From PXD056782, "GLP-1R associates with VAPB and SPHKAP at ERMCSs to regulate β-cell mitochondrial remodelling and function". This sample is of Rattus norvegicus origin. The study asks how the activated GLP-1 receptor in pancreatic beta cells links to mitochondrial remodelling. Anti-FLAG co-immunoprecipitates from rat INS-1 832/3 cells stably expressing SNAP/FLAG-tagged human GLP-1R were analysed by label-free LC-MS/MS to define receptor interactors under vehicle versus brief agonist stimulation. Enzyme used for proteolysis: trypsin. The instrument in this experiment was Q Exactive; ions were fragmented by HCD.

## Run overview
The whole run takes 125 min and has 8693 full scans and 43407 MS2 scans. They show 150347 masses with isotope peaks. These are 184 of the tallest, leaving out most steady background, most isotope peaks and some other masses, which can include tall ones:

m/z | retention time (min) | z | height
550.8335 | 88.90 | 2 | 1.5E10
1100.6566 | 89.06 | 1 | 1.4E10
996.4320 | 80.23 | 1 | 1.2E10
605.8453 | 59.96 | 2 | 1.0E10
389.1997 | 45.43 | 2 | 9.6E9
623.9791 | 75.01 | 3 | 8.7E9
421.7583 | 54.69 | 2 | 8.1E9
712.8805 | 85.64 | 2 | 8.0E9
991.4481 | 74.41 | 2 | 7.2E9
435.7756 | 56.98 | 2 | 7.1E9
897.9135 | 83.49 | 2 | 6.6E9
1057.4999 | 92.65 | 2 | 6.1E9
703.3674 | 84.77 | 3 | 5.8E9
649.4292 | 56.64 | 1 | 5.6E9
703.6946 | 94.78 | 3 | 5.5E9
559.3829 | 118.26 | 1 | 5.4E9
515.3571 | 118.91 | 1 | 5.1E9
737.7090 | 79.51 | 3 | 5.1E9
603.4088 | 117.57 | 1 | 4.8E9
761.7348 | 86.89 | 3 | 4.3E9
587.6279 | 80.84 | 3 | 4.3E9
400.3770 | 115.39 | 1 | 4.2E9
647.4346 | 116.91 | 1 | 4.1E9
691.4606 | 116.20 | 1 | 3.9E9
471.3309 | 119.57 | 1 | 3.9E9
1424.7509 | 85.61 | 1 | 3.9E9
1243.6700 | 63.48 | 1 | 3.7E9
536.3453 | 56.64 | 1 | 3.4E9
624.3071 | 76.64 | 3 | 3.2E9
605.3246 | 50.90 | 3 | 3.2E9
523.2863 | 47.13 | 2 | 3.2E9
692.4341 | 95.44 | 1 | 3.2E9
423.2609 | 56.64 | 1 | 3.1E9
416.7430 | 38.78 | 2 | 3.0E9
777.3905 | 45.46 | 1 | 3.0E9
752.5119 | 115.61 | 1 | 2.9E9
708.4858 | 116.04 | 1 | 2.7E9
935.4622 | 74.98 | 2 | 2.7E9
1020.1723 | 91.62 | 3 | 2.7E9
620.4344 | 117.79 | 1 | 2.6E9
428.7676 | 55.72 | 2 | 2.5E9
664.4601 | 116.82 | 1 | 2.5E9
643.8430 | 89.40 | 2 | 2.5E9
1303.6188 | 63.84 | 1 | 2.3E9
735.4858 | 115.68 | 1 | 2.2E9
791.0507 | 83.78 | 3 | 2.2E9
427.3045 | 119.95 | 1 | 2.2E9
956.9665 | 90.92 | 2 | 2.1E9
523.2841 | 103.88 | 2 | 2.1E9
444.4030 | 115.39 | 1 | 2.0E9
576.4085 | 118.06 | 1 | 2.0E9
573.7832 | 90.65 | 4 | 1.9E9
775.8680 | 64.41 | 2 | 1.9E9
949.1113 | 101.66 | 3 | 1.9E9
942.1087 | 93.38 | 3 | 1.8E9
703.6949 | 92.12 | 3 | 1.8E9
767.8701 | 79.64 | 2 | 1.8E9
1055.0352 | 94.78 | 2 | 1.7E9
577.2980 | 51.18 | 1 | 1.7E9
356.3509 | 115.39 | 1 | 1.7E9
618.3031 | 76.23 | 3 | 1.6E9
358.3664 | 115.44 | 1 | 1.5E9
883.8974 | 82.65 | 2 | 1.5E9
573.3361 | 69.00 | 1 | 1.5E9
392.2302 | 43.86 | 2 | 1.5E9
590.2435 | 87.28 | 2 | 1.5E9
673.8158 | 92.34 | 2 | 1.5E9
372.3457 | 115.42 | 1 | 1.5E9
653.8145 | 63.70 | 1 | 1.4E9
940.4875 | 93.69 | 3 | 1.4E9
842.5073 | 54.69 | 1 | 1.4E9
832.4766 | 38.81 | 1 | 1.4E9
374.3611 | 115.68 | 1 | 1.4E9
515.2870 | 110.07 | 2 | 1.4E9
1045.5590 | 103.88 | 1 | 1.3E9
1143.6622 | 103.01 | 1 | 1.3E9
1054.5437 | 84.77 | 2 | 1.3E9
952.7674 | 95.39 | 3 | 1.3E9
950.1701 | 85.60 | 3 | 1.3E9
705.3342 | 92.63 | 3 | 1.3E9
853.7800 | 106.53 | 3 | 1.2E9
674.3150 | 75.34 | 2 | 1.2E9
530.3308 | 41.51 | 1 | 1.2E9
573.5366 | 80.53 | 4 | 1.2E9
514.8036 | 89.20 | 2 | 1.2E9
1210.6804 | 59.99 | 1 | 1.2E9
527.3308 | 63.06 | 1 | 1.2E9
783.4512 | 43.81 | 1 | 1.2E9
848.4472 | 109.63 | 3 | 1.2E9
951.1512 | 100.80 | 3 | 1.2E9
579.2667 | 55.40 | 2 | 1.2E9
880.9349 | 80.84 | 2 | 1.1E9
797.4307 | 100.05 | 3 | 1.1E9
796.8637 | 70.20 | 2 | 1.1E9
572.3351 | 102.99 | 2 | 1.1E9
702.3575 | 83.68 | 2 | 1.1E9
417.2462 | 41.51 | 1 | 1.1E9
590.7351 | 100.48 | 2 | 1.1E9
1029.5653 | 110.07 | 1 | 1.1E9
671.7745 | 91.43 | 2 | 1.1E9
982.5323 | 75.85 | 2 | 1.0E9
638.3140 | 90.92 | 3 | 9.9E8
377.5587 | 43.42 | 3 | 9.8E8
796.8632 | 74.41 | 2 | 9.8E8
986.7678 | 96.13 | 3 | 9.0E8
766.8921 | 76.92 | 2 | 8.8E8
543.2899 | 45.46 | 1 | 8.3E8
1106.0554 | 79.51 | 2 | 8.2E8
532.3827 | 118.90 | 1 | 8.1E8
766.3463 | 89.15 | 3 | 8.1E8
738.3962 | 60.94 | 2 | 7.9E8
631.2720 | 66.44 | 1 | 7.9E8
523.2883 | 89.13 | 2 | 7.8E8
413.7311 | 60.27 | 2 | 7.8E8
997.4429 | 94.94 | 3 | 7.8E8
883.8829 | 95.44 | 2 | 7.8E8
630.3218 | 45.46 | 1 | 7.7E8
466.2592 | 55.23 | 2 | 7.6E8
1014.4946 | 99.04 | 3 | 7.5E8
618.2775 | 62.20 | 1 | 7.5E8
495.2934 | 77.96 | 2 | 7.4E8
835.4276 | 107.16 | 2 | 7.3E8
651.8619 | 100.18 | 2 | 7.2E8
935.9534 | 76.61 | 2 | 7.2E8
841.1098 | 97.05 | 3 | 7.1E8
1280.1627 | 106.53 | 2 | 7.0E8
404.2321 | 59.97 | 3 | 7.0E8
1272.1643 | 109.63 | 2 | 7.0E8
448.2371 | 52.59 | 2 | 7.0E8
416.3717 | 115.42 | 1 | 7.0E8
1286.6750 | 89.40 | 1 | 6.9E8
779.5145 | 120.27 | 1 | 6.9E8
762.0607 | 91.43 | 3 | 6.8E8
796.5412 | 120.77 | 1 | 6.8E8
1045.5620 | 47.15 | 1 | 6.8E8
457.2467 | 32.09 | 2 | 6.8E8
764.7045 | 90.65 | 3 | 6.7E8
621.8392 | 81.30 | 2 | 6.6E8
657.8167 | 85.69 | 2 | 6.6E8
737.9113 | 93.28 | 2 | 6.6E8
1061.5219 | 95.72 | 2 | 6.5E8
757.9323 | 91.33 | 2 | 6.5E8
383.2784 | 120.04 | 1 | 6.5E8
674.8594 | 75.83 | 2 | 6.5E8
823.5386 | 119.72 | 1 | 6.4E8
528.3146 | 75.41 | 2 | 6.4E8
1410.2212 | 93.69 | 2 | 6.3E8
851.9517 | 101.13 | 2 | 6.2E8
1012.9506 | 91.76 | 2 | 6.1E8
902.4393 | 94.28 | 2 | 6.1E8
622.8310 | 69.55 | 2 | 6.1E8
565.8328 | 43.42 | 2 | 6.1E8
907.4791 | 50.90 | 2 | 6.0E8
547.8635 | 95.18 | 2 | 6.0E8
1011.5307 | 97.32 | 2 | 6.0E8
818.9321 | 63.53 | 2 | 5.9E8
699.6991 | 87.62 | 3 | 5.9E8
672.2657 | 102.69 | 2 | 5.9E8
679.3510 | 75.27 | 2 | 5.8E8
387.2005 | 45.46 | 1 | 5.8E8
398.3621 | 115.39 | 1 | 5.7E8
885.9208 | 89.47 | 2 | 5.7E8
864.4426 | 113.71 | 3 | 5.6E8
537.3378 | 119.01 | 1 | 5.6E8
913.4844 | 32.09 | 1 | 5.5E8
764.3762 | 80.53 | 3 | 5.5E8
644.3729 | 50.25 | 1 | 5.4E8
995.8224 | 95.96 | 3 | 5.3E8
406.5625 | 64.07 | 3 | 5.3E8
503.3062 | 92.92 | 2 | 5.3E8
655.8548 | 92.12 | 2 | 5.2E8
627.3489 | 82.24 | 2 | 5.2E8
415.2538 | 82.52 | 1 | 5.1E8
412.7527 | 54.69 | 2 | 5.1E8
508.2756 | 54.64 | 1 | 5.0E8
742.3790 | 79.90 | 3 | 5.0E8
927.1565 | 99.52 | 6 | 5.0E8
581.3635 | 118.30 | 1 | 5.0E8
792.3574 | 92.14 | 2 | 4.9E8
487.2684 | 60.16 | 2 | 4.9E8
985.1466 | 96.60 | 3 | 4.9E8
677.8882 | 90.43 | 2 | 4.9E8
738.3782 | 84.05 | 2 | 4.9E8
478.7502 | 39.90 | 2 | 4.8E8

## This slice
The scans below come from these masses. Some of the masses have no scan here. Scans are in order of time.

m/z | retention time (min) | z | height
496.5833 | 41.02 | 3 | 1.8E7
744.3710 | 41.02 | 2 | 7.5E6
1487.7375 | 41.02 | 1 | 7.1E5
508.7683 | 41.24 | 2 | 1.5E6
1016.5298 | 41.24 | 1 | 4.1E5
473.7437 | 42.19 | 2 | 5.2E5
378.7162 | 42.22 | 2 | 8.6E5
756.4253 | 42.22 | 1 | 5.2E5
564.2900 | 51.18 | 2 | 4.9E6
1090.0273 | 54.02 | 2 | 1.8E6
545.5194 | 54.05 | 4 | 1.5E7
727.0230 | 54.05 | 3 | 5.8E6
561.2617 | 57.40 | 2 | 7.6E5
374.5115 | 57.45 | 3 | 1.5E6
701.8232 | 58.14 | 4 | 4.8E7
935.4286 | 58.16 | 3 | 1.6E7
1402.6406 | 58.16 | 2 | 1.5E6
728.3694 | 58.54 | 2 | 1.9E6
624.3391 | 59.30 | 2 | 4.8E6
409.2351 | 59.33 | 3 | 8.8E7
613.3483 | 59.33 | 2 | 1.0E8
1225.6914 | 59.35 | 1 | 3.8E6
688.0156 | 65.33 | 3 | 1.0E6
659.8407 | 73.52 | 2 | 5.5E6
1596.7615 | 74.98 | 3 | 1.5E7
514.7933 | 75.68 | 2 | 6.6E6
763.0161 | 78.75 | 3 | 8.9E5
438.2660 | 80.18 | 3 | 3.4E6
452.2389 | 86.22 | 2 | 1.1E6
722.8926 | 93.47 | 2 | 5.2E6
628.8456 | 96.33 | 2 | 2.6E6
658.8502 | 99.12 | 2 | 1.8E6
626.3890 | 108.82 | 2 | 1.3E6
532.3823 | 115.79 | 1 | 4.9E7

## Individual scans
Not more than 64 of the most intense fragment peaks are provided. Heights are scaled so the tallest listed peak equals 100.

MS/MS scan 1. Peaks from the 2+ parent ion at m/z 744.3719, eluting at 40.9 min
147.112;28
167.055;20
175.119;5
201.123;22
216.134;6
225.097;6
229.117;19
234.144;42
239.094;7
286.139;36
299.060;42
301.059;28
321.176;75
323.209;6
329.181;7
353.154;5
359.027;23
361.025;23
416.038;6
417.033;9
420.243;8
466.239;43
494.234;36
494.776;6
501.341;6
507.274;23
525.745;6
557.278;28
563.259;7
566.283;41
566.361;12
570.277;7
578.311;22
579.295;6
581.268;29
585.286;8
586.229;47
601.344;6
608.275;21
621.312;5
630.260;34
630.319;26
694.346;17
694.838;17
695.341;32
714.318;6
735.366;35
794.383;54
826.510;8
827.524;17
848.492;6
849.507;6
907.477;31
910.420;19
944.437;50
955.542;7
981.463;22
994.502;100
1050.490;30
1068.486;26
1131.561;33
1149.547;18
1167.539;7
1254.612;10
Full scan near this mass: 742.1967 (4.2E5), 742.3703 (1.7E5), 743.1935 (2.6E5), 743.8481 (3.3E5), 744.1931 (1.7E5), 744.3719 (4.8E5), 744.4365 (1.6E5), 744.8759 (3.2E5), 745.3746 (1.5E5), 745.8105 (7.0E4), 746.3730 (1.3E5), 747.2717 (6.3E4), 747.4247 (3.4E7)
Hits:
* VEGAHSLSEASVSSK: 0.99
What each peak is: 994.502 (y10+) | 321.176 (y3+) | 794.383 (y8+) | 466.239 (a5+) | 234.144 (y2+) | 566.283 (y11++) | 494.234 (b5+) | 286.139 (b3+) | 735.366 (p-H2O++) | 1131.561 (y11+) | 907.477 (y9+) | 1050.490 (b11-H2O+) | 581.268 (b6+) | 147.112 (y1+) | 557.278 (y11-H2O++) | 1068.486 (b11+) | 630.319 (y13++) | 507.274 (y5+) | 201.123 (a2+) | 981.463 (b10+) | 578.311 (y6+) | 910.420 (b9+) | 229.117 (b2+) | 1149.547 (b12-H2O+) | 694.838 (y14++) | 694.346 (b7+) | 1254.612 (b13+) | 420.243 (y4+) | 563.259 (b6-H2O+) | 216.134 (y2-H2O+) | 225.097 (internal HS) | 525.745 (b11-H2O++) | 353.154 (internal GAHS) | 621.312 (y13-H2O++)

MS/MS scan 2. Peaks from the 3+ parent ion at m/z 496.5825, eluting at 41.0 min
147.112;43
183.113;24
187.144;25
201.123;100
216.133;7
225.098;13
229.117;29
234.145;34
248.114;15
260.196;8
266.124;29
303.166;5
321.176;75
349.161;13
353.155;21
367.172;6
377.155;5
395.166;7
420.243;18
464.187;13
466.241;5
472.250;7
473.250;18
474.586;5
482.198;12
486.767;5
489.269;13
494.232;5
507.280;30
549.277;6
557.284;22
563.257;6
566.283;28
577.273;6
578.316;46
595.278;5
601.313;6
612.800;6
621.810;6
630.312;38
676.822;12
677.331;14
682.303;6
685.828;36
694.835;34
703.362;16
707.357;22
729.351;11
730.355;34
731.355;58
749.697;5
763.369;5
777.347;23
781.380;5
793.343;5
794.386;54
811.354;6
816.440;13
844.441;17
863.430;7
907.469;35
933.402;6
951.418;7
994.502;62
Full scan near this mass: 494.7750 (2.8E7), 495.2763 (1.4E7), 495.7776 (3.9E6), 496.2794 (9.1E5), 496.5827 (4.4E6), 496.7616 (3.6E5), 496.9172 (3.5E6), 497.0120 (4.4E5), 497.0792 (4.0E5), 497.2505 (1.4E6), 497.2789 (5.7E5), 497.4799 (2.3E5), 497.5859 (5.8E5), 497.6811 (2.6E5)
The same neutral mass as scan 1, at another charge and at about the same time. The peaks in common include that scan's y5+, y6+, y8+, y9+, y10+, y11++, y13++ and y14++.
Hits:
* VEGAHSLSEASVSSK: 0.99
What each peak is: 201.123 (a2+) | 321.176 (y3+) | 994.502 (y10+) | 794.386 (y8+) | 578.316 (y6+) | 147.112 (y1+) | 630.312 (y13++) | 685.828 (y14-H2O++) | 907.469 (y9+) | 234.145 (y2+) | 694.835 (y14++) | 507.280 (y5+) | 229.117 (b2+) | 266.124 (internal GAH) | 566.283 (y11++) | 557.284 (y11-H2O++) | 707.357 (y7+) | 353.155 (internal GAHS) | 420.243 (y4+) | 489.269 (y5-H2O+) | 225.098 (internal HS) | 395.166 (internal EGAH) | 216.133 (y2-H2O+) | 563.257 (b6-H2O+) | 466.241 (a5+) | 494.232 (b5+) | 303.166 (y3-H2O+) | 781.380 (b8+) | 763.369 (b8-H2O+)

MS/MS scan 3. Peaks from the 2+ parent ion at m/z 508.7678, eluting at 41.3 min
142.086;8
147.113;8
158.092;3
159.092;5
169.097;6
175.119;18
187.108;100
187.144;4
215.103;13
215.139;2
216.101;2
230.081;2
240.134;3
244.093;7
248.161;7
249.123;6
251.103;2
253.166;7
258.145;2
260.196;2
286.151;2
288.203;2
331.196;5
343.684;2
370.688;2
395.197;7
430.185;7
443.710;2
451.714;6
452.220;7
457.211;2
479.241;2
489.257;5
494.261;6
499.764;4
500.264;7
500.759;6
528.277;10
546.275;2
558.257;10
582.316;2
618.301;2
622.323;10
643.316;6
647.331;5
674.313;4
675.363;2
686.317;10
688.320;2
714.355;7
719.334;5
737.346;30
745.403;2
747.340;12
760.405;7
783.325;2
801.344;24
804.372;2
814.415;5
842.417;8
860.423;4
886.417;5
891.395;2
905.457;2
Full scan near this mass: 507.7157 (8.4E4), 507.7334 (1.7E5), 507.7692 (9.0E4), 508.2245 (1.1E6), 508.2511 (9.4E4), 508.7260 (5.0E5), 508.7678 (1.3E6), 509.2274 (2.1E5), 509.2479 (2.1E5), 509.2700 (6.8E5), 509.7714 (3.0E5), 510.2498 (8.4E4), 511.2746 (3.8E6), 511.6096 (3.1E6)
Hits:
* LREEWQR: 0.99
What each peak is: 175.119 (y1+) | 747.340 (y5+) | 528.277 (b4+) | 842.417 (b6+) | 253.166 (b2-NH3+) | 452.220 (y6++) | 714.355 (b5+) | 159.092 (immonium W) | 886.417 (y6-NH3+) | 489.257 (y3+) | 814.415 (a6+) | 499.764 (p-H2O++) | 158.092 (y1-NH3+) | 618.301 (y4+) | 443.710 (y6-NH3++) | 286.151 (y2-NH3+)

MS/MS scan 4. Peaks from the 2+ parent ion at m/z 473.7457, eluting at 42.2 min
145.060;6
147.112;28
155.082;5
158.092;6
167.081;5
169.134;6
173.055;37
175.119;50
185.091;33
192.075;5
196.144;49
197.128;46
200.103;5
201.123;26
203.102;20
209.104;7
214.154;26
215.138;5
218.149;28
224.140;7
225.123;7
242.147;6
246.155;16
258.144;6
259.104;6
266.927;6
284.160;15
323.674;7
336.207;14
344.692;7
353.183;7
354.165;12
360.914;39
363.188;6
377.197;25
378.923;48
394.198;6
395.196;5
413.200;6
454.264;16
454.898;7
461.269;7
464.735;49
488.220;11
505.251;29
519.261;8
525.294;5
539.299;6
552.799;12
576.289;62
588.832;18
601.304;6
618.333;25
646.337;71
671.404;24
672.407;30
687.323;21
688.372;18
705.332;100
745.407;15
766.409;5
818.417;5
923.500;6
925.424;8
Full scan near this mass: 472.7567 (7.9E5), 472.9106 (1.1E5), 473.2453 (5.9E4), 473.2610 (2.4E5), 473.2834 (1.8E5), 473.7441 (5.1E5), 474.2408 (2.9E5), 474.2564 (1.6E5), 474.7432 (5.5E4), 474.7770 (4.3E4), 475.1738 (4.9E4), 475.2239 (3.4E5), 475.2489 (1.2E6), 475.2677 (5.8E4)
Hits:
* QIEAQMAR: 0.90
What each peak is: 705.332 (y6+) | 576.289 (y5+) | 175.119 (y1+) | 464.735 (p-H2O++) | 505.251 (y4+) | 214.154 (a2+) | 377.197 (y3+) | 687.323 (y6-H2O+) | 246.155 (y2+) | 354.165 (b3-NH3+) | 488.220 (y4-NH3+) | 225.123 (b2-NH3+) | 224.140 (b2-H2O+) | 353.183 (b3-H2O+) | 158.092 (y1-NH3+) | 242.147 (b2+) | 818.417 (y7+)

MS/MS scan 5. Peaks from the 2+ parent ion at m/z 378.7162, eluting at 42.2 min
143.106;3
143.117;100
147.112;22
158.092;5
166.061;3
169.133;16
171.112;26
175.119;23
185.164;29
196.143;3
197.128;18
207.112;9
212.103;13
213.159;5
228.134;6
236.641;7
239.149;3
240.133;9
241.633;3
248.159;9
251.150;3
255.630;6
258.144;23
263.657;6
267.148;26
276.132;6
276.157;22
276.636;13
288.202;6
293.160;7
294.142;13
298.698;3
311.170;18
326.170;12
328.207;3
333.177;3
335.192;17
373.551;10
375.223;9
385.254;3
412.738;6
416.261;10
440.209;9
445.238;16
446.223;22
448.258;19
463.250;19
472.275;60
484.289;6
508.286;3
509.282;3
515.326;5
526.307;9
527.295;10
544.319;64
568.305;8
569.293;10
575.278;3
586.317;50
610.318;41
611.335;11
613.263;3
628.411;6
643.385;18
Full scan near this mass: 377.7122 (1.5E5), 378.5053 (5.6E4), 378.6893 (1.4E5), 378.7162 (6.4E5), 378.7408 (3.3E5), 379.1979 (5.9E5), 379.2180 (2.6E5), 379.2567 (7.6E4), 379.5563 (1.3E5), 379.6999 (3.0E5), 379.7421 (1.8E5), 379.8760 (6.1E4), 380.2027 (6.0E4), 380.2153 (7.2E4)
Hits:
* GLNPVEK: 0.98
What each peak is: 143.117 (a2+) | 472.275 (y4+) | 586.317 (y5+) | 610.318 (b6+) | 267.148 (b3-H2O+) | 171.112 (b2+) | 258.144 (y2-H2O+) | 147.112 (y1+) | 276.157 (y2+) | 197.128 (internal PV) | 311.170 (internal NPV) | 169.133 (internal PV-CO) | 212.103 (internal NP) | 326.170 (internal PVE) | 569.293 (y5-NH3+) | 375.223 (y3+) | 568.305 (y5-H2O+) | 236.641 (y4++) | 228.134 (internal LN)

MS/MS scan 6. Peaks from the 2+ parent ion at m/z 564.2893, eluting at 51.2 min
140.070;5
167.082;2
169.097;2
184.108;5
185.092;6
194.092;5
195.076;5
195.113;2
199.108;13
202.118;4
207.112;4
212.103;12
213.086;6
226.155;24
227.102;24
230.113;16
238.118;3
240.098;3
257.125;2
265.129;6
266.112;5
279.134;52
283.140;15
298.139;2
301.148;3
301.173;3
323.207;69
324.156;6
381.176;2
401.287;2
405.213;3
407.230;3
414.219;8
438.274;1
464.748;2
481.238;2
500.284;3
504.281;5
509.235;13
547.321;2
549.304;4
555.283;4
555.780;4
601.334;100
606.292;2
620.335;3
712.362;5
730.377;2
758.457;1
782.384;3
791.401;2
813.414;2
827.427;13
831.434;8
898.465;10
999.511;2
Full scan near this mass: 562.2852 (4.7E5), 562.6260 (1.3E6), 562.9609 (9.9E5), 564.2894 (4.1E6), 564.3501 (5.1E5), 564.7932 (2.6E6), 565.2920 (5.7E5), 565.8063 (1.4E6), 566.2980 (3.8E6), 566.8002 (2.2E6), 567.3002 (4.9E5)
Hits:
* QTAPEPPKPY: 0.99
What each peak is: 601.334 (y5+) | 323.207 (internal PPK) | 279.134 (y2+) | 227.102 (internal PE) | 226.155 (internal PK) | 230.113 (b2+) | 283.140 (b3-H2O+) | 827.427 (y7+) | 199.108 (internal PE-CO) | 509.235 (b5-H2O+) | 212.103 (b2-H2O+) | 898.465 (y8+) | 831.434 (b8-H2O+) | 414.219 (y7++) | 324.156 (internal PEP) | 213.086 (b2-NH3+) | 712.362 (y6-H2O+) | 504.281 (y4+) | 555.780 (p-NH3++) | 555.283 (p-H2O++) | 549.304 (internal PEPPK) | 202.118 (a2+) | 407.230 (y3+) | 301.173 (y5++) | 301.148 (b3+) | 405.213 (y7-H2O++) | 464.748 (b9-H2O++) | 381.176 (b4-NH3+) | 298.139 (internal APE) | 195.113 (internal PP) | 730.377 (y6+) | 169.097 (internal AP) | 999.511 (y9+) | 606.292 (b6-H2O+)

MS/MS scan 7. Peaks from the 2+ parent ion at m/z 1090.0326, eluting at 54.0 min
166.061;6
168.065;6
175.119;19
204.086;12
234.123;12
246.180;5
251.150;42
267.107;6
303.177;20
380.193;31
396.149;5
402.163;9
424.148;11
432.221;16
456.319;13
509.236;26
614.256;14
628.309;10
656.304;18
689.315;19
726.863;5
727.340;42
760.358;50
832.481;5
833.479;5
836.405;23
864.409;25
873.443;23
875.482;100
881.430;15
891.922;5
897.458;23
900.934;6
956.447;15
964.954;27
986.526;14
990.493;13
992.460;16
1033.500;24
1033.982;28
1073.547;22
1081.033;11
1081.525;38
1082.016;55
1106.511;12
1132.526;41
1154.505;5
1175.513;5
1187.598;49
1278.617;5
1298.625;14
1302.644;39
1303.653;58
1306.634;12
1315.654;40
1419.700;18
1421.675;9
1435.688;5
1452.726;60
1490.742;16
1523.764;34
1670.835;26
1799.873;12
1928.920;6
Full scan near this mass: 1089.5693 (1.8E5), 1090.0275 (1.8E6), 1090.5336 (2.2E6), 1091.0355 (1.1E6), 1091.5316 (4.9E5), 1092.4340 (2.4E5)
Hits:
* IHEEFAHQNSLLAQEEQR: 0.99
What each peak is: 1452.726 (y12+) | 760.358 (y6+) | 1187.598 (y10+) | 727.340 (b6+) | 251.150 (b2+) | 1315.654 (y11+) | 1081.525 (p-NH3++) | 1523.764 (y13+) | 380.193 (b3+) | 964.954 (y16++) | 509.236 (b4+) | 1670.835 (y14+) | 864.409 (b7+) | 1033.500 (y17++) | 836.405 (a7+) | 873.443 (y7+) | 1073.547 (y9+) | 303.177 (y2+) | 689.315 (y5+) | 175.119 (y1+) | 1419.700 (b12+) | 656.304 (b5+) | 992.460 (b8+) | 432.221 (y3+) | 1490.742 (b13+) | 956.447 (y16-NH3++) | 1298.625 (y11-NH3+) | 986.526 (y8+) | 1799.873 (y15+) | 1306.634 (b11+) | 1106.511 (b9+) | 1081.033 (p-H2O++) | 628.309 (a5+) | 1928.920 (y16+) | 267.107 (internal HE) | 396.149 (internal HEE) | 726.863 (y12++) | 1435.688 (y12-NH3+) | 891.922 (y15-NH3++) | 1278.617 (a11+) | 1175.513 (b10-H2O+)

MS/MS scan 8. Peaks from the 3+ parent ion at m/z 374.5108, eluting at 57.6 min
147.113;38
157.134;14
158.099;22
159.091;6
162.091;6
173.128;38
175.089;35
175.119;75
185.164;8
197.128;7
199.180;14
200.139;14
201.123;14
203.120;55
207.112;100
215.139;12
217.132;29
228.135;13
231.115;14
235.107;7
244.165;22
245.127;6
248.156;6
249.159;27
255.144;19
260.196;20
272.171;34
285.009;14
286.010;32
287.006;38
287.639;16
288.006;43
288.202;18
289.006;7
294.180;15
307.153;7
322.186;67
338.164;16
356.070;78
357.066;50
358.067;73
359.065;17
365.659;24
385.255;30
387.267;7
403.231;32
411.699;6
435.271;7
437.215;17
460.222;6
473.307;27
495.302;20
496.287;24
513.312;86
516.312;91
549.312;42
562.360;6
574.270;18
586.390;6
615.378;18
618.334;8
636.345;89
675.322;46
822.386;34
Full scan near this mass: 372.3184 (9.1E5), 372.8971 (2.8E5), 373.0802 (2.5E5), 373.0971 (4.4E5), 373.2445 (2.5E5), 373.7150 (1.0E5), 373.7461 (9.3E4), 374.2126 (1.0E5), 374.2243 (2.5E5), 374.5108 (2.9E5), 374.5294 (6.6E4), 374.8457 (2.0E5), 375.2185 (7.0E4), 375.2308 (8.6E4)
Hits:
* MAPFTHDFR: 0.99
What each peak is: 175.119 (y1+) | 322.186 (y2+) | 675.322 (y5+) | 175.089 (a2+) | 822.386 (y6+) | 574.270 (y4+) | 437.215 (y3+) | 338.164 (y5++) | 287.639 (y4++) | 307.153 (y7+++) | 460.222 (y7++) | 411.699 (y6++)

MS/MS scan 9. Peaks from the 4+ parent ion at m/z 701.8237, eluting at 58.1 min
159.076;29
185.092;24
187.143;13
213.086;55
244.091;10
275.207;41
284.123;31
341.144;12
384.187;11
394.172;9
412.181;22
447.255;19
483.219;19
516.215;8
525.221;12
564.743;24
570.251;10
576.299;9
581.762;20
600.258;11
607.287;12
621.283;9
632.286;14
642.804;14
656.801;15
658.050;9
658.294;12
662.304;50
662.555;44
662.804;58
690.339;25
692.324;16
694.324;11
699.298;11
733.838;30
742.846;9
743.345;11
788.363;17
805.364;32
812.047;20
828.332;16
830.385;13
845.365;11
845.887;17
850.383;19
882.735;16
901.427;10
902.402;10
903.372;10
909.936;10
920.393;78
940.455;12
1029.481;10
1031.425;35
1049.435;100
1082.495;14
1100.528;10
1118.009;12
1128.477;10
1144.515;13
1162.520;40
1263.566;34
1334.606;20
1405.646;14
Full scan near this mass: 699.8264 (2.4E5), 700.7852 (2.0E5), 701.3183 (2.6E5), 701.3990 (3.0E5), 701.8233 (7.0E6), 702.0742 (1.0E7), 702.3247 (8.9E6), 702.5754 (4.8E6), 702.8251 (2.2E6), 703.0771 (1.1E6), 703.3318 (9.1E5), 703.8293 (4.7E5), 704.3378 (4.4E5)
Hits:
* GTPDAGAASEEKGDIAATLEDDNEGDKK: 0.99
What each peak is: 1049.435 (y9+) | 920.393 (y8+) | 662.804 (y26++++ 2nd isotope) | 213.086 (internal PD) | 662.304 (y26++++) | 662.555 (y26++++ isotope) | 275.207 (y2+) | 1162.520 (y10+) | 1031.425 (y9-H2O+) | 1263.566 (y11+) | 805.364 (y7+) | 284.123 (internal PDA) | 159.076 (b2+) | 690.339 (y6+) | 185.092 (internal PD-CO) | 412.181 (internal PDAGA) | 812.047 (y24+++) | 1334.606 (y12+) | 581.762 (y10++) | 447.255 (y4+) | 850.383 (y25+++) | 483.219 (internal PDAGAA) | 788.363 (y23+++) | 845.887 (y16++) | 882.735 (y26+++) | 632.286 (y11++) | 1082.495 (y20++) | 1405.646 (y13+) | 1144.515 (y10-H2O+) | 341.144 (internal PDAG) | 525.221 (y9++) | 1118.009 (y21++) | 694.324 (y13-H2O++) | 244.091 (internal NE) | 901.427 (y17-NH3++) | 570.251 (b7+) | 909.936 (y17++) | 903.372 (y8-NH3+) | 576.299 (y5+) | 516.215 (y9-H2O++)

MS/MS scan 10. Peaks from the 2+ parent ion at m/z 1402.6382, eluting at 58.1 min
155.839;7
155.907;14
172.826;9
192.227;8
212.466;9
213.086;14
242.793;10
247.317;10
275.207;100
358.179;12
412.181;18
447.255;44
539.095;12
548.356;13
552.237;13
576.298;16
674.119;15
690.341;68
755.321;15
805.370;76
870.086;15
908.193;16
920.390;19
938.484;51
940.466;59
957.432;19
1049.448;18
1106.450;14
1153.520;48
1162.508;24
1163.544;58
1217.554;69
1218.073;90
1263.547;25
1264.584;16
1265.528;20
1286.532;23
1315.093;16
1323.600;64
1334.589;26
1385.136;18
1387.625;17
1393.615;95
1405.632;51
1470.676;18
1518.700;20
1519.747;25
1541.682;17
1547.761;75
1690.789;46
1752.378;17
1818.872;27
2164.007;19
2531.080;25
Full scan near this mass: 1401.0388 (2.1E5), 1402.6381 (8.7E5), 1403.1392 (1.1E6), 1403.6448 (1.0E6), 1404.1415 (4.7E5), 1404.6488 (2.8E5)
Same neutral mass as scan 9, at another charge and at about the same time. Shared peaks include that scan's y6+, y7+, y8+, y9+, y10+, y11+, y12+ and y13+.
Hits:
* GTPDAGAASEEKGDIAATLEDDNEGDKK: 0.99
What each peak is: 275.207 (y2+) | 1393.615 (p-H2O++) | 805.370 (y7+) | 1217.554 (y24++) | 690.341 (y6+) | 1323.600 (y26++) | 1405.632 (y13+) | 1153.520 (y22++) | 1690.789 (y16+) | 447.255 (y4+) | 1818.872 (y17+) | 1334.589 (y12+) | 1263.547 (y11+) | 1162.508 (y10+) | 1286.532 (b14+) | 1518.700 (y14+) | 1265.528 (b26++) | 2164.007 (y20+) | 920.390 (y8+) | 412.181 (internal PDAGA) | 1049.448 (y9+) | 1470.676 (b16+) | 1387.625 (y13-H2O+) | 1541.682 (b17+) | 1315.093 (y26-NH3++) | 576.298 (y5+) | 213.086 (internal PD) | 552.237 (b7-H2O+)

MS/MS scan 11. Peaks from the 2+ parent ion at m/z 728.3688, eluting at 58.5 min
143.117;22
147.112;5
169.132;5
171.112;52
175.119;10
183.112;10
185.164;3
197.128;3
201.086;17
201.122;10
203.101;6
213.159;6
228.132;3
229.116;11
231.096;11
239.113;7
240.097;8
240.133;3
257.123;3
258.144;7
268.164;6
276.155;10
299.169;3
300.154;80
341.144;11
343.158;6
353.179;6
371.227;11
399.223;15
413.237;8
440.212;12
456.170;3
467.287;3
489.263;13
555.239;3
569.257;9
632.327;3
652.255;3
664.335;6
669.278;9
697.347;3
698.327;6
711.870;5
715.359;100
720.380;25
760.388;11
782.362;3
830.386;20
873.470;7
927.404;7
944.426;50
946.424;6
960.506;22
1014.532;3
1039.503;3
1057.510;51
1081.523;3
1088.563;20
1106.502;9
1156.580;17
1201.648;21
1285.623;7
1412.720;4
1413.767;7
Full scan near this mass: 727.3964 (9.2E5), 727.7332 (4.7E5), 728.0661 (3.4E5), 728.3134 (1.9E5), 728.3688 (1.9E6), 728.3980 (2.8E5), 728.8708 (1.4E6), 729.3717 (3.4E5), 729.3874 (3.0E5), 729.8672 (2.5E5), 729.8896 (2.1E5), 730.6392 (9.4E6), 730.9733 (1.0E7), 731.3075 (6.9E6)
Hits:
* VAEVLNDPENVEK: 0.99
What each peak is: 715.359 (y6+) | 300.154 (b3+) | 171.112 (b2+) | 1057.510 (y9+) | 944.426 (y8+) | 143.117 (a2+) | 830.386 (y7+) | 201.086 (internal AE) | 1156.580 (y10+) | 399.223 (b4+) | 489.263 (y4+) | 440.212 (internal LNDP) | 371.227 (a4+) | 341.144 (internal PEN) | 229.116 (internal EV) | 201.122 (internal EV-CO) | 276.155 (y2+) | 569.257 (internal PENVE) | 413.237 (internal AEVL) | 1285.623 (y11+) | 927.404 (y8-NH3+) | 258.144 (y2-H2O+) | 343.158 (internal LND) | 698.327 (y6-NH3+) | 213.159 (internal VL) | 147.112 (y1+) | 185.164 (internal VL-CO) | 1039.503 (y9-H2O+) | 697.347 (y6-H2O+) | 228.132 (internal LN) | 456.170 (internal NDPE)

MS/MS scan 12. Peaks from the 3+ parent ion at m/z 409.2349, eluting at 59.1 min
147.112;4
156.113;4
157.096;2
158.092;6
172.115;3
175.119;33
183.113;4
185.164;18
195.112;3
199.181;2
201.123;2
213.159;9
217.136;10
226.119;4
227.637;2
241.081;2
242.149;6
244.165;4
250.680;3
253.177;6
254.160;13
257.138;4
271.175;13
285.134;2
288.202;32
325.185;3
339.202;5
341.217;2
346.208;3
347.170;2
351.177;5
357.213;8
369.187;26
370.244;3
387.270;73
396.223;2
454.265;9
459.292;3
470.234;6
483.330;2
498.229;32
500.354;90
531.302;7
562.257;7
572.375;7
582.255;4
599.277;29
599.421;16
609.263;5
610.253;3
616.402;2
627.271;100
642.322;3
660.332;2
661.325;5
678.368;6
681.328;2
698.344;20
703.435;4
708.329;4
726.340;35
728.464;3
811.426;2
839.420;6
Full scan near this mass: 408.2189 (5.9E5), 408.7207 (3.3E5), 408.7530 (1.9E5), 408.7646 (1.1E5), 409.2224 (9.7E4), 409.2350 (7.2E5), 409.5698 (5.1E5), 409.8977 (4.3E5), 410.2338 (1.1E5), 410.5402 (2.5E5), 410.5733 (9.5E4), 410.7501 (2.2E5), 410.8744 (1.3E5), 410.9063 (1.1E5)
Hits:
* RPDEEVLVLR: 0.99
What each peak is: 627.271 (b5+) | 500.354 (y4+) | 387.270 (y3+) | 726.340 (b6+) | 175.119 (y1+) | 498.229 (b4+) | 288.202 (y2+) | 599.277 (a5+) | 369.187 (b3+) | 698.344 (a6+) | 185.164 (internal VL-CO) | 599.421 (y5+) | 254.160 (b2+) | 271.175 (y2-NH3+) | 213.159 (internal VL) | 470.234 (a4+) | 158.092 (y1-NH3+) | 839.420 (b7+) | 609.263 (b5-H2O+) | 351.177 (b3-H2O+) | 708.329 (b6-H2O+) | 370.244 (y3-NH3+) | 728.464 (y6+) | 250.680 (y4++) | 483.330 (y4-NH3+) | 811.426 (a7+)

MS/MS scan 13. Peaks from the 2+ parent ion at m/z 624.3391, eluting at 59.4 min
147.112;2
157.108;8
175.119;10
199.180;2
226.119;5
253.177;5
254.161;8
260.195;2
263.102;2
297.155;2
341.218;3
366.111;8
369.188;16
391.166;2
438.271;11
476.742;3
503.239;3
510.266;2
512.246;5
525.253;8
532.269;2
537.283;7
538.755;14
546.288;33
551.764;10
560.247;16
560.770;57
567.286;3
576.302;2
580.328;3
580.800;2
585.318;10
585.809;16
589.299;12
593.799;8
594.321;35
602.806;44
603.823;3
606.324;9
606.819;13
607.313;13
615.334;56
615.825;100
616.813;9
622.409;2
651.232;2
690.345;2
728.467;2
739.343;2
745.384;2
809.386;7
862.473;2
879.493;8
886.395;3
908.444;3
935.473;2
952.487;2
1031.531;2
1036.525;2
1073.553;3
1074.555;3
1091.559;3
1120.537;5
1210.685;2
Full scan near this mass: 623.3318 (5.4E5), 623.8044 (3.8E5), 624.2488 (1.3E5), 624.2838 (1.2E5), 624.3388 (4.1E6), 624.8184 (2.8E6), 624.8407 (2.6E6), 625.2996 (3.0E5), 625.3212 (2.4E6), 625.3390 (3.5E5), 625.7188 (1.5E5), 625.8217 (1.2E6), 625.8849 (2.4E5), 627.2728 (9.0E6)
Against scan 12, the neutral mass is about 21.98 Da heavier. The peaks in common include that scan's b2+, b3+, y1+ and y6+.
Hits:
* RPDEEVLVLR, carrying a sodium ion in place of a proton (+21.982 Da) at an undetermined site: 0.90
What each peak is: 615.825 (p-NH3++) | 615.334 (p-H2O++) | 546.288 (y9++) | 369.188 (b3+) | 175.119 (y1+) | 254.161 (b2+) | 879.493 (y7+) | 157.108 (y1-H2O+) | 537.283 (b9++) | 1074.555 (b9+ isotope) | 1091.559 (y9+) | 1073.553 (b9+) | 728.467 (y6+)

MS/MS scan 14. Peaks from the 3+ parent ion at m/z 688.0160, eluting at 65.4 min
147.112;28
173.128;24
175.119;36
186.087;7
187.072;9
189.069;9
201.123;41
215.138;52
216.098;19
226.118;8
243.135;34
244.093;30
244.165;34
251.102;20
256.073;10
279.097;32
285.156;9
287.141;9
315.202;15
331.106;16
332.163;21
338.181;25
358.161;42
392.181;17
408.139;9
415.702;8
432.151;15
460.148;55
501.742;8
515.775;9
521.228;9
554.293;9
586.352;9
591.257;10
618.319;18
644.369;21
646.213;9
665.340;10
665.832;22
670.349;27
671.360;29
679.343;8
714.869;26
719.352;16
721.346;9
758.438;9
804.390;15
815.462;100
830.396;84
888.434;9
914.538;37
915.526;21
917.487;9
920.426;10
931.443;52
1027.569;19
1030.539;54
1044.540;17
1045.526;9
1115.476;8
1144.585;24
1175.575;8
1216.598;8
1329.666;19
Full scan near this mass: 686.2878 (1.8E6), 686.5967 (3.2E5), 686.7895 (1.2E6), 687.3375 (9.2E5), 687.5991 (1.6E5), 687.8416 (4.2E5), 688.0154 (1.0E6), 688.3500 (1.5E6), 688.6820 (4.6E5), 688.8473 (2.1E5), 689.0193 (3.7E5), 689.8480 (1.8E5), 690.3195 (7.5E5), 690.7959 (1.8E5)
Hits:
* LEDYIVNANPTLKEEGEK: 0.99
What each peak is: 830.396 (b7-NH3+) | 1030.539 (y9+) | 215.138 (a2+) | 358.161 (b3+) | 243.135 (b2+) | 147.112 (y1+) | 714.869 (y13++) | 1144.585 (y10+) | 1329.666 (y12+) | 392.181 (internal DYI) | 719.352 (y6+) | 591.257 (y5+) | 665.340 (y12++) | 408.139 (internal EDY) | 515.775 (y9++) | 285.156 (internal VNA) | 521.228 (b4+)

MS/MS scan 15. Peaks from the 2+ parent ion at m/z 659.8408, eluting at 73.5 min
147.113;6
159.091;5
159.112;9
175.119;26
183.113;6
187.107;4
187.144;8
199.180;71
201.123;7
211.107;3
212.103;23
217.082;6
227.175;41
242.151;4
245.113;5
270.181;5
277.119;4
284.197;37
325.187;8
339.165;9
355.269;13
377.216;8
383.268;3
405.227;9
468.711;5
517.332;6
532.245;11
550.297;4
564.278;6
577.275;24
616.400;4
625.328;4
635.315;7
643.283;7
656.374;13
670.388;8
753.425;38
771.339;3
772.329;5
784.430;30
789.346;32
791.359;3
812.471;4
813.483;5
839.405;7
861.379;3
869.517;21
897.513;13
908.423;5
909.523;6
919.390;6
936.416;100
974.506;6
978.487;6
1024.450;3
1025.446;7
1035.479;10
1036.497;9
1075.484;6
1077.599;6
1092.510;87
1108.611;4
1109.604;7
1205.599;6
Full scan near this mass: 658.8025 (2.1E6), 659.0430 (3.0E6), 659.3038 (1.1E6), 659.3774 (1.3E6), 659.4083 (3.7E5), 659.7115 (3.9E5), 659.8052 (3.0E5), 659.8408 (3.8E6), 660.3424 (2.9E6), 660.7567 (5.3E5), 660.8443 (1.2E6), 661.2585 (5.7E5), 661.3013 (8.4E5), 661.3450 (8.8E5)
Hits:
* LLGVFEQNQDR: 0.99
What each peak is: 936.416 (y7+) | 1092.510 (y9+) | 199.180 (a2+) | 227.175 (b2+) | 284.197 (b3+) | 789.346 (y6+) | 175.119 (y1+) | 355.269 (a4+) | 532.245 (y4+) | 1035.479 (y8+) | 643.283 (y5-NH3+) | 1205.599 (y10+) | 919.390 (y7-NH3+) | 1075.484 (y9-NH3+) | 468.711 (y7++) | 772.329 (y6-NH3+) | 270.181 (internal LGV) | 277.119 (internal FE) | 383.268 (b4+) | 771.339 (y6-H2O+)

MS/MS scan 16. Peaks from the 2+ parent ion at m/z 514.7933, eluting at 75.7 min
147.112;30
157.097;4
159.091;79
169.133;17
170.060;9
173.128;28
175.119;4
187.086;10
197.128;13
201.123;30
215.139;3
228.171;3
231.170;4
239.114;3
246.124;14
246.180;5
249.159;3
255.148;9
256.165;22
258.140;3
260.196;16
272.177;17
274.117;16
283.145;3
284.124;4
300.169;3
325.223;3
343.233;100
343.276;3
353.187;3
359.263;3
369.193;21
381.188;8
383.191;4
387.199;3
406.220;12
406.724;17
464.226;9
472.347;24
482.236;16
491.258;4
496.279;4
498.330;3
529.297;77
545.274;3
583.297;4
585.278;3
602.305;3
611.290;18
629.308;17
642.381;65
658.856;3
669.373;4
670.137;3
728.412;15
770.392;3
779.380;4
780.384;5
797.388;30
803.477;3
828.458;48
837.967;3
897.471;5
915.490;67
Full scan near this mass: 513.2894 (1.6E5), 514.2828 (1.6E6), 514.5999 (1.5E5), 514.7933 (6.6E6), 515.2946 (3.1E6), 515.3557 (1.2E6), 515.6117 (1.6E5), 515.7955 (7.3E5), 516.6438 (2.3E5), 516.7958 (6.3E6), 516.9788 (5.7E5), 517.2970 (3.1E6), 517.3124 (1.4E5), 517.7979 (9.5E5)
Hits:
* ISWLGEPVK: 0.99
What each peak is: 343.233 (y3+) | 159.091 (immonium W) | 529.297 (y5+) | 915.490 (y8+) | 642.381 (y6+) | 828.458 (y7+) | 147.112 (y1+) | 201.123 (b2+) | 173.128 (a2+) | 369.193 (b3-H2O+) | 169.133 (internal PV-CO) | 272.177 (internal WL-CO) | 274.117 (internal SW) | 246.124 (internal SW-CO) | 197.128 (internal PV) | 406.220 (y7-NH3++) | 246.180 (y2+) | 383.191 (internal GEPV) | 284.124 (internal GEP) | 300.169 (internal WL) | 325.223 (y3-H2O+) | 228.171 (y2-H2O+) | 387.199 (b3+)

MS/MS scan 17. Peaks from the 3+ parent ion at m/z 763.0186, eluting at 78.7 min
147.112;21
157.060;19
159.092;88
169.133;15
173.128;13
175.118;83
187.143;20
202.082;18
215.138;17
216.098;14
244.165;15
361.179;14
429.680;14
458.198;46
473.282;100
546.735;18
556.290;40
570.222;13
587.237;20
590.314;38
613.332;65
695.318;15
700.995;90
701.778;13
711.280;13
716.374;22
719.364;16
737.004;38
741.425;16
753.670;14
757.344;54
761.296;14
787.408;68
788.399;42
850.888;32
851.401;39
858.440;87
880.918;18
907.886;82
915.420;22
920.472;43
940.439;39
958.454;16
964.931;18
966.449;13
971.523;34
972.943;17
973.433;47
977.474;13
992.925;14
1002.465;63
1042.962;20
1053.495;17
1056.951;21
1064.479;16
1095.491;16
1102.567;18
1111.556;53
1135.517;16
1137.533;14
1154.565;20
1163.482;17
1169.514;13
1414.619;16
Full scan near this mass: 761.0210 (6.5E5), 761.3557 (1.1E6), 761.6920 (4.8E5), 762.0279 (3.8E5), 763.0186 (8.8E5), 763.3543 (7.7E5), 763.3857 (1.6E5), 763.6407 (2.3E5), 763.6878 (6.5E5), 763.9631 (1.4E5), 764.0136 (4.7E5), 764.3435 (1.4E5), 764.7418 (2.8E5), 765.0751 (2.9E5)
Hits: unknown

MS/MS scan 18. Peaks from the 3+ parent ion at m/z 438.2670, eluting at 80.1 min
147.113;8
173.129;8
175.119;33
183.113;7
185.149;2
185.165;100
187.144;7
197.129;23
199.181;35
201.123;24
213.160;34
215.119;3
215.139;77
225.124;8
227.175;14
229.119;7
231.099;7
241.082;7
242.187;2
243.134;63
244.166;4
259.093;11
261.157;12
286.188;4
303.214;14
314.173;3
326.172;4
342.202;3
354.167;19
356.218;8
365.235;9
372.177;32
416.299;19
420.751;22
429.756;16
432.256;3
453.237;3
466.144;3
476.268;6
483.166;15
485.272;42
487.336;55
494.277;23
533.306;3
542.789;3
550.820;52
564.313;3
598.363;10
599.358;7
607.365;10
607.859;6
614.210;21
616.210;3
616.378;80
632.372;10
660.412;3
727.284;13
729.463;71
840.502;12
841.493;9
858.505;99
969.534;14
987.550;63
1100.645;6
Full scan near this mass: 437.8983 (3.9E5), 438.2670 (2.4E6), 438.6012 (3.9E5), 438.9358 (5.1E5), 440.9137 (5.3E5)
Hits:
* VLLEELEALKR: 0.99
What each peak is: 185.165 (a2+) | 858.505 (y7+) | 616.378 (y5+) | 215.139 (internal LE-CO) | 729.463 (y6+) | 243.134 (internal LE) | 987.550 (y8+) | 487.336 (y4+) | 550.820 (y9++) | 485.272 (y8-H2O++) | 199.181 (internal LL-CO) | 213.160 (b2+) | 175.119 (y1+) | 372.177 (internal LEE) | 494.277 (y8++) | 420.751 (y7-H2O++) | 354.167 (internal LEE-H2O) | 416.299 (y3+) | 429.756 (y7++) | 227.175 (internal LL) | 303.214 (y2+) | 969.534 (y8-H2O+) | 840.502 (y7-H2O+) | 259.093 (internal EE) | 598.363 (y5-H2O+) | 607.365 (y10++) | 365.235 (y6++) | 225.124 (internal LE-H2O) | 356.218 (internal LLE) | 231.099 (internal EE-CO) | 241.082 (internal EE-H2O) | 286.188 (y2-NH3+) | 314.173 (internal LEA) | 242.187 (internal LK)

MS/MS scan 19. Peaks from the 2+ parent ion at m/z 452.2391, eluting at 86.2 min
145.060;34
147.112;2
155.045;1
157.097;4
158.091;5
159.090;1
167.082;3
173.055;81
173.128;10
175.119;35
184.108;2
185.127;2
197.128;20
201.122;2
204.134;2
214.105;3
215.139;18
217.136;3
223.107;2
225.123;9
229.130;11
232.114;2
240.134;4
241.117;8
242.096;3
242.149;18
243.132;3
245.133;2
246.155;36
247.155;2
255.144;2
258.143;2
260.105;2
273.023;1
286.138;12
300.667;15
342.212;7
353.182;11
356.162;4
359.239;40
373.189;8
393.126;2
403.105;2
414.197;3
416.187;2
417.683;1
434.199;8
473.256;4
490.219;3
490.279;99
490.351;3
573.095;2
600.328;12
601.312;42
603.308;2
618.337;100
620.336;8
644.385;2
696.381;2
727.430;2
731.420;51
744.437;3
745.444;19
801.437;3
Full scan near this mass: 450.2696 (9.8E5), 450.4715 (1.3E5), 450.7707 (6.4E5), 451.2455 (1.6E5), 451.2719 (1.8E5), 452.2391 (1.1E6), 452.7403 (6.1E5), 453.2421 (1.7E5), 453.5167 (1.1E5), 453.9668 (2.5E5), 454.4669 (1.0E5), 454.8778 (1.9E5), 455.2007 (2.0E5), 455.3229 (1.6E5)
Hits:
* [Carbamyl]-EIQMLAR: 0.90
What each peak is: 618.337 (y5+) | 490.279 (y4+) | 173.055 (b1+) | 731.420 (y6+) | 601.312 (y5-NH3+) | 359.239 (y3+) | 246.155 (y2+) | 175.119 (y1+) | 145.060 (a1+) | 242.149 (internal IQ) | 286.138 (b2+) | 229.130 (y2-NH3+) | 373.189 (internal IQM) | 342.212 (y3-NH3+) | 158.091 (y1-NH3+) | 473.256 (y4-NH3+) | 414.197 (b3+) | 217.136 (internal ML-CO) | 260.105 (internal QM) | 245.133 (internal ML) | 258.143 (a2+) | 185.127 (internal LA)

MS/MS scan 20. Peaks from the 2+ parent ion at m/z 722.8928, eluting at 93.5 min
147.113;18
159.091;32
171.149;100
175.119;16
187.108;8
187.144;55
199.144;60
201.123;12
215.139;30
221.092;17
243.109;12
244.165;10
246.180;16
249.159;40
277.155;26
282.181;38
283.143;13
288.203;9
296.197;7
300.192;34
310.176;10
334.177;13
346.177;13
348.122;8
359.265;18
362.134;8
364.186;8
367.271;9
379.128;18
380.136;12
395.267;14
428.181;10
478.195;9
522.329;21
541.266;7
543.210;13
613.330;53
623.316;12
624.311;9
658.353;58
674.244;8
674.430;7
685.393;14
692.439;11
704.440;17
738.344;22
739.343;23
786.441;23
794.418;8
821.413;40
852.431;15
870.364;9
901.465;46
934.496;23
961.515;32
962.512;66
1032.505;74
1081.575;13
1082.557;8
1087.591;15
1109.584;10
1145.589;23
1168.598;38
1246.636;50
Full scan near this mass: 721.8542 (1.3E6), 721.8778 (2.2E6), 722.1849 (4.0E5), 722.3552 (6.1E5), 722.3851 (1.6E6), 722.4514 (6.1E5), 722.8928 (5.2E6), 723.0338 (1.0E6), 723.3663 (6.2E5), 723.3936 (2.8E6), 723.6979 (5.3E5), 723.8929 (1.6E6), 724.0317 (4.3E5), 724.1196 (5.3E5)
Hits:
* VVTLMDTYYLVK: 0.99
What each peak is: 171.149 (a2+) | 1032.505 (y8+) | 199.144 (b2+) | 1246.636 (y10+) | 901.465 (y7+) | 282.181 (b3-H2O+) | 300.192 (b3+) | 786.441 (y6+) | 1145.589 (y9+) | 522.329 (y4+) | 147.113 (y1+) | 359.265 (y3+) | 246.180 (y2+) | 395.267 (b4-H2O+) | 685.393 (y5+) | 543.210 (internal DTYY) | 346.177 (internal TLM) | 428.181 (internal TYY) | 348.122 (internal MDT) | 541.266 (internal TYYL)

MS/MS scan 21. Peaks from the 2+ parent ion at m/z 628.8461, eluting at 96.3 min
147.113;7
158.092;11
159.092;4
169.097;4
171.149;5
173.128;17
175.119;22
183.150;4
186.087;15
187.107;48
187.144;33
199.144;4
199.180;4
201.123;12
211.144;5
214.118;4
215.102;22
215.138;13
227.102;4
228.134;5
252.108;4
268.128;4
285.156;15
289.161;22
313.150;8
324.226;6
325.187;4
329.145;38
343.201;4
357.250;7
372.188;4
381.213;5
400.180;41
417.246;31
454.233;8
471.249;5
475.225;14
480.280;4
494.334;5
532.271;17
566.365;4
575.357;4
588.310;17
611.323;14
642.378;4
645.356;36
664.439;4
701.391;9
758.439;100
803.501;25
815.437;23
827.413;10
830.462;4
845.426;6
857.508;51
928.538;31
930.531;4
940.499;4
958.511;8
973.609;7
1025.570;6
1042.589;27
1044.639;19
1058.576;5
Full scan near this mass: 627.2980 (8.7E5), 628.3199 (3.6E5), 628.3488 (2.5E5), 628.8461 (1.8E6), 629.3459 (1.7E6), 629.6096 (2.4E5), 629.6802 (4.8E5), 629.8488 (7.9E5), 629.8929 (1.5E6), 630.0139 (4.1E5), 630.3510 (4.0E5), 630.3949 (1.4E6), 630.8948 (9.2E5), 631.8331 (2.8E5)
Hits:
* DVNAVLIDLER: 0.99
What each peak is: 758.439 (y6+) | 857.508 (y7+) | 187.107 (a2+) | 400.180 (b4+) | 329.145 (b3+) | 645.356 (y5+) | 928.538 (y8+) | 417.246 (y3+) | 1042.589 (y9+) | 215.102 (b2+) | 175.119 (y1+) | 532.271 (y4+) | 186.087 (internal NA) | 285.156 (internal VNA) | 158.092 (y1-NH3+) | 1025.570 (y9-NH3+) | 372.188 (a4+) | 214.118 (internal VN)

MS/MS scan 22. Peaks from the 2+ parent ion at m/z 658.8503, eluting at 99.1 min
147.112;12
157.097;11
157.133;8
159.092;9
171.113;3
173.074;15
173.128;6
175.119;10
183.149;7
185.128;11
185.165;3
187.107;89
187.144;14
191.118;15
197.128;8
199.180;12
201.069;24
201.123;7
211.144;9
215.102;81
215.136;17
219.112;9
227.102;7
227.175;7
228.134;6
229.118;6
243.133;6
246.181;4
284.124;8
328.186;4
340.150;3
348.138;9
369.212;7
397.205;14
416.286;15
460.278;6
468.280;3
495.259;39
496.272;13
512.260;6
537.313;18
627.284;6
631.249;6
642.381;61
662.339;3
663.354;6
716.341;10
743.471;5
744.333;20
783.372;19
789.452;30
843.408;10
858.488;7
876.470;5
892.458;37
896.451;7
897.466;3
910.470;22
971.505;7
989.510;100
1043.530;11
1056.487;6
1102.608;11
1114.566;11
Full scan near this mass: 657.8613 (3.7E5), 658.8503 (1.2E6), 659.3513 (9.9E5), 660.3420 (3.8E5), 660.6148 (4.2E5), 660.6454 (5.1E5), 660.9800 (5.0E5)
Hits:
* DVLPCFPEGLVK: 0.99
What each peak is: 989.510 (y9+) | 187.107 (a2+) | 215.102 (b2+) | 642.381 (y6+) | 495.259 (y9++) | 892.458 (y8+) | 789.452 (y7+) | 201.069 (internal PC) | 416.286 (y4+) | 173.074 (internal PC-CO) | 397.205 (internal PEGL) | 496.272 (internal PEGLV) | 147.112 (y1+) | 348.138 (internal PCF) | 211.144 (internal LP) | 284.124 (internal PEG) | 183.149 (internal LP-CO) | 227.102 (internal PE) | 971.505 (y9-H2O+) | 631.249 (internal PCFPEG) | 328.186 (b3+) | 246.181 (y2+) | 171.113 (internal GL)

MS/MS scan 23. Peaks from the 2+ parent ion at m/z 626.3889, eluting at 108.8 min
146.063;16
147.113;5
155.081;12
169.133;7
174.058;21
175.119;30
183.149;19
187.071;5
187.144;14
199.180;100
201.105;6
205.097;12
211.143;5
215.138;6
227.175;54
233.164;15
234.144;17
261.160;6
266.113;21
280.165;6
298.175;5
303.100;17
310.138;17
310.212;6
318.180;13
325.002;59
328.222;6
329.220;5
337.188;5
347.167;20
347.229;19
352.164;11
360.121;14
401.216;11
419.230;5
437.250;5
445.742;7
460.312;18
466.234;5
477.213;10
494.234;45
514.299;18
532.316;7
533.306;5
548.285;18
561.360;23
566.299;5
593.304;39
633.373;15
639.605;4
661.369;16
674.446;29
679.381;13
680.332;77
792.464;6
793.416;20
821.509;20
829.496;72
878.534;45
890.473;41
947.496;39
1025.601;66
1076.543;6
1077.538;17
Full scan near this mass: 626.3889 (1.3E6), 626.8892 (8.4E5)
Hits:
* LLFGFLTLISK: 0.99
What each peak is: 199.180 (a2+) | 1025.601 (y9+) | 227.175 (b2+) | 878.534 (y8+) | 674.446 (y6+) | 561.360 (y5+) | 821.509 (y7+) | 347.229 (y3+) | 460.312 (y4+) | 234.144 (y2+) | 318.180 (internal LFG) | 352.164 (internal FGF) | 310.212 (internal LTL-H2O) | 328.222 (internal LTL) | 792.464 (b7+) | 419.230 (internal GFLT) | 329.220 (y3-H2O+) | 147.113 (y1+)

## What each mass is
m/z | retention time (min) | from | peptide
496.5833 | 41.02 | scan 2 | VEGAHSLSEASVSSK
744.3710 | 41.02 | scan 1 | VEGAHSLSEASVSSK
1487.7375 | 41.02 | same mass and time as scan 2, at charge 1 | VEGAHSLSEASVSSK
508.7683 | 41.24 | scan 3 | LREEWQR
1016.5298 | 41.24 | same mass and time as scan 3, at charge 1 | LREEWQR
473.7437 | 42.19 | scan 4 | QIEAQMAR
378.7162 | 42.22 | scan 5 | GLNPVEK
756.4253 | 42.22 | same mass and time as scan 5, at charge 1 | GLNPVEK
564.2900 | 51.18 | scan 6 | QTAPEPPKPY
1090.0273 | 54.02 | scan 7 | IHEEFAHQNSLLAQEEQR
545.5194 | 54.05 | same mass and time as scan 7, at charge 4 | IHEEFAHQNSLLAQEEQR
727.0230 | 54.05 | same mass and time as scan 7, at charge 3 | IHEEFAHQNSLLAQEEQR
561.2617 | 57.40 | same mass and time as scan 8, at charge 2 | MAPFTHDFR
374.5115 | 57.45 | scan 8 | MAPFTHDFR
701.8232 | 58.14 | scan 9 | GTPDAGAASEEKGDIAATLEDDNEGDKK
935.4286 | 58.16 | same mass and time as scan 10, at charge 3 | GTPDAGAASEEKGDIAATLEDDNEGDKK
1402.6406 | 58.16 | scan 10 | GTPDAGAASEEKGDIAATLEDDNEGDKK
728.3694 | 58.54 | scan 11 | VAEVLNDPENVEK
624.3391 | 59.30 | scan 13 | RPDEEVLVLR, carrying a sodium ion in place of a proton (+21.982 Da) at an undetermined site
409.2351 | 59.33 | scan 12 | RPDEEVLVLR
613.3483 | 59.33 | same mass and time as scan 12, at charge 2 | RPDEEVLVLR
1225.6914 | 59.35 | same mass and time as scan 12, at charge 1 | RPDEEVLVLR
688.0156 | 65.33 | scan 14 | LEDYIVNANPTLKEEGEK
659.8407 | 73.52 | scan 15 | LLGVFEQNQDR
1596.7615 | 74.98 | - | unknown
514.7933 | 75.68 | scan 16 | ISWLGEPVK
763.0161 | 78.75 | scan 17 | unknown
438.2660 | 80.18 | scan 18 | VLLEELEALKR
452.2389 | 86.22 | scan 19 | [Carbamyl]-EIQMLAR
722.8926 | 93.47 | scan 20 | VVTLMDTYYLVK
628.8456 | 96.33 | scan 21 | DVNAVLIDLER
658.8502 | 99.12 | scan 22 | DVLPCFPEGLVK
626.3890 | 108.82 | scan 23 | LLFGFLTLISK
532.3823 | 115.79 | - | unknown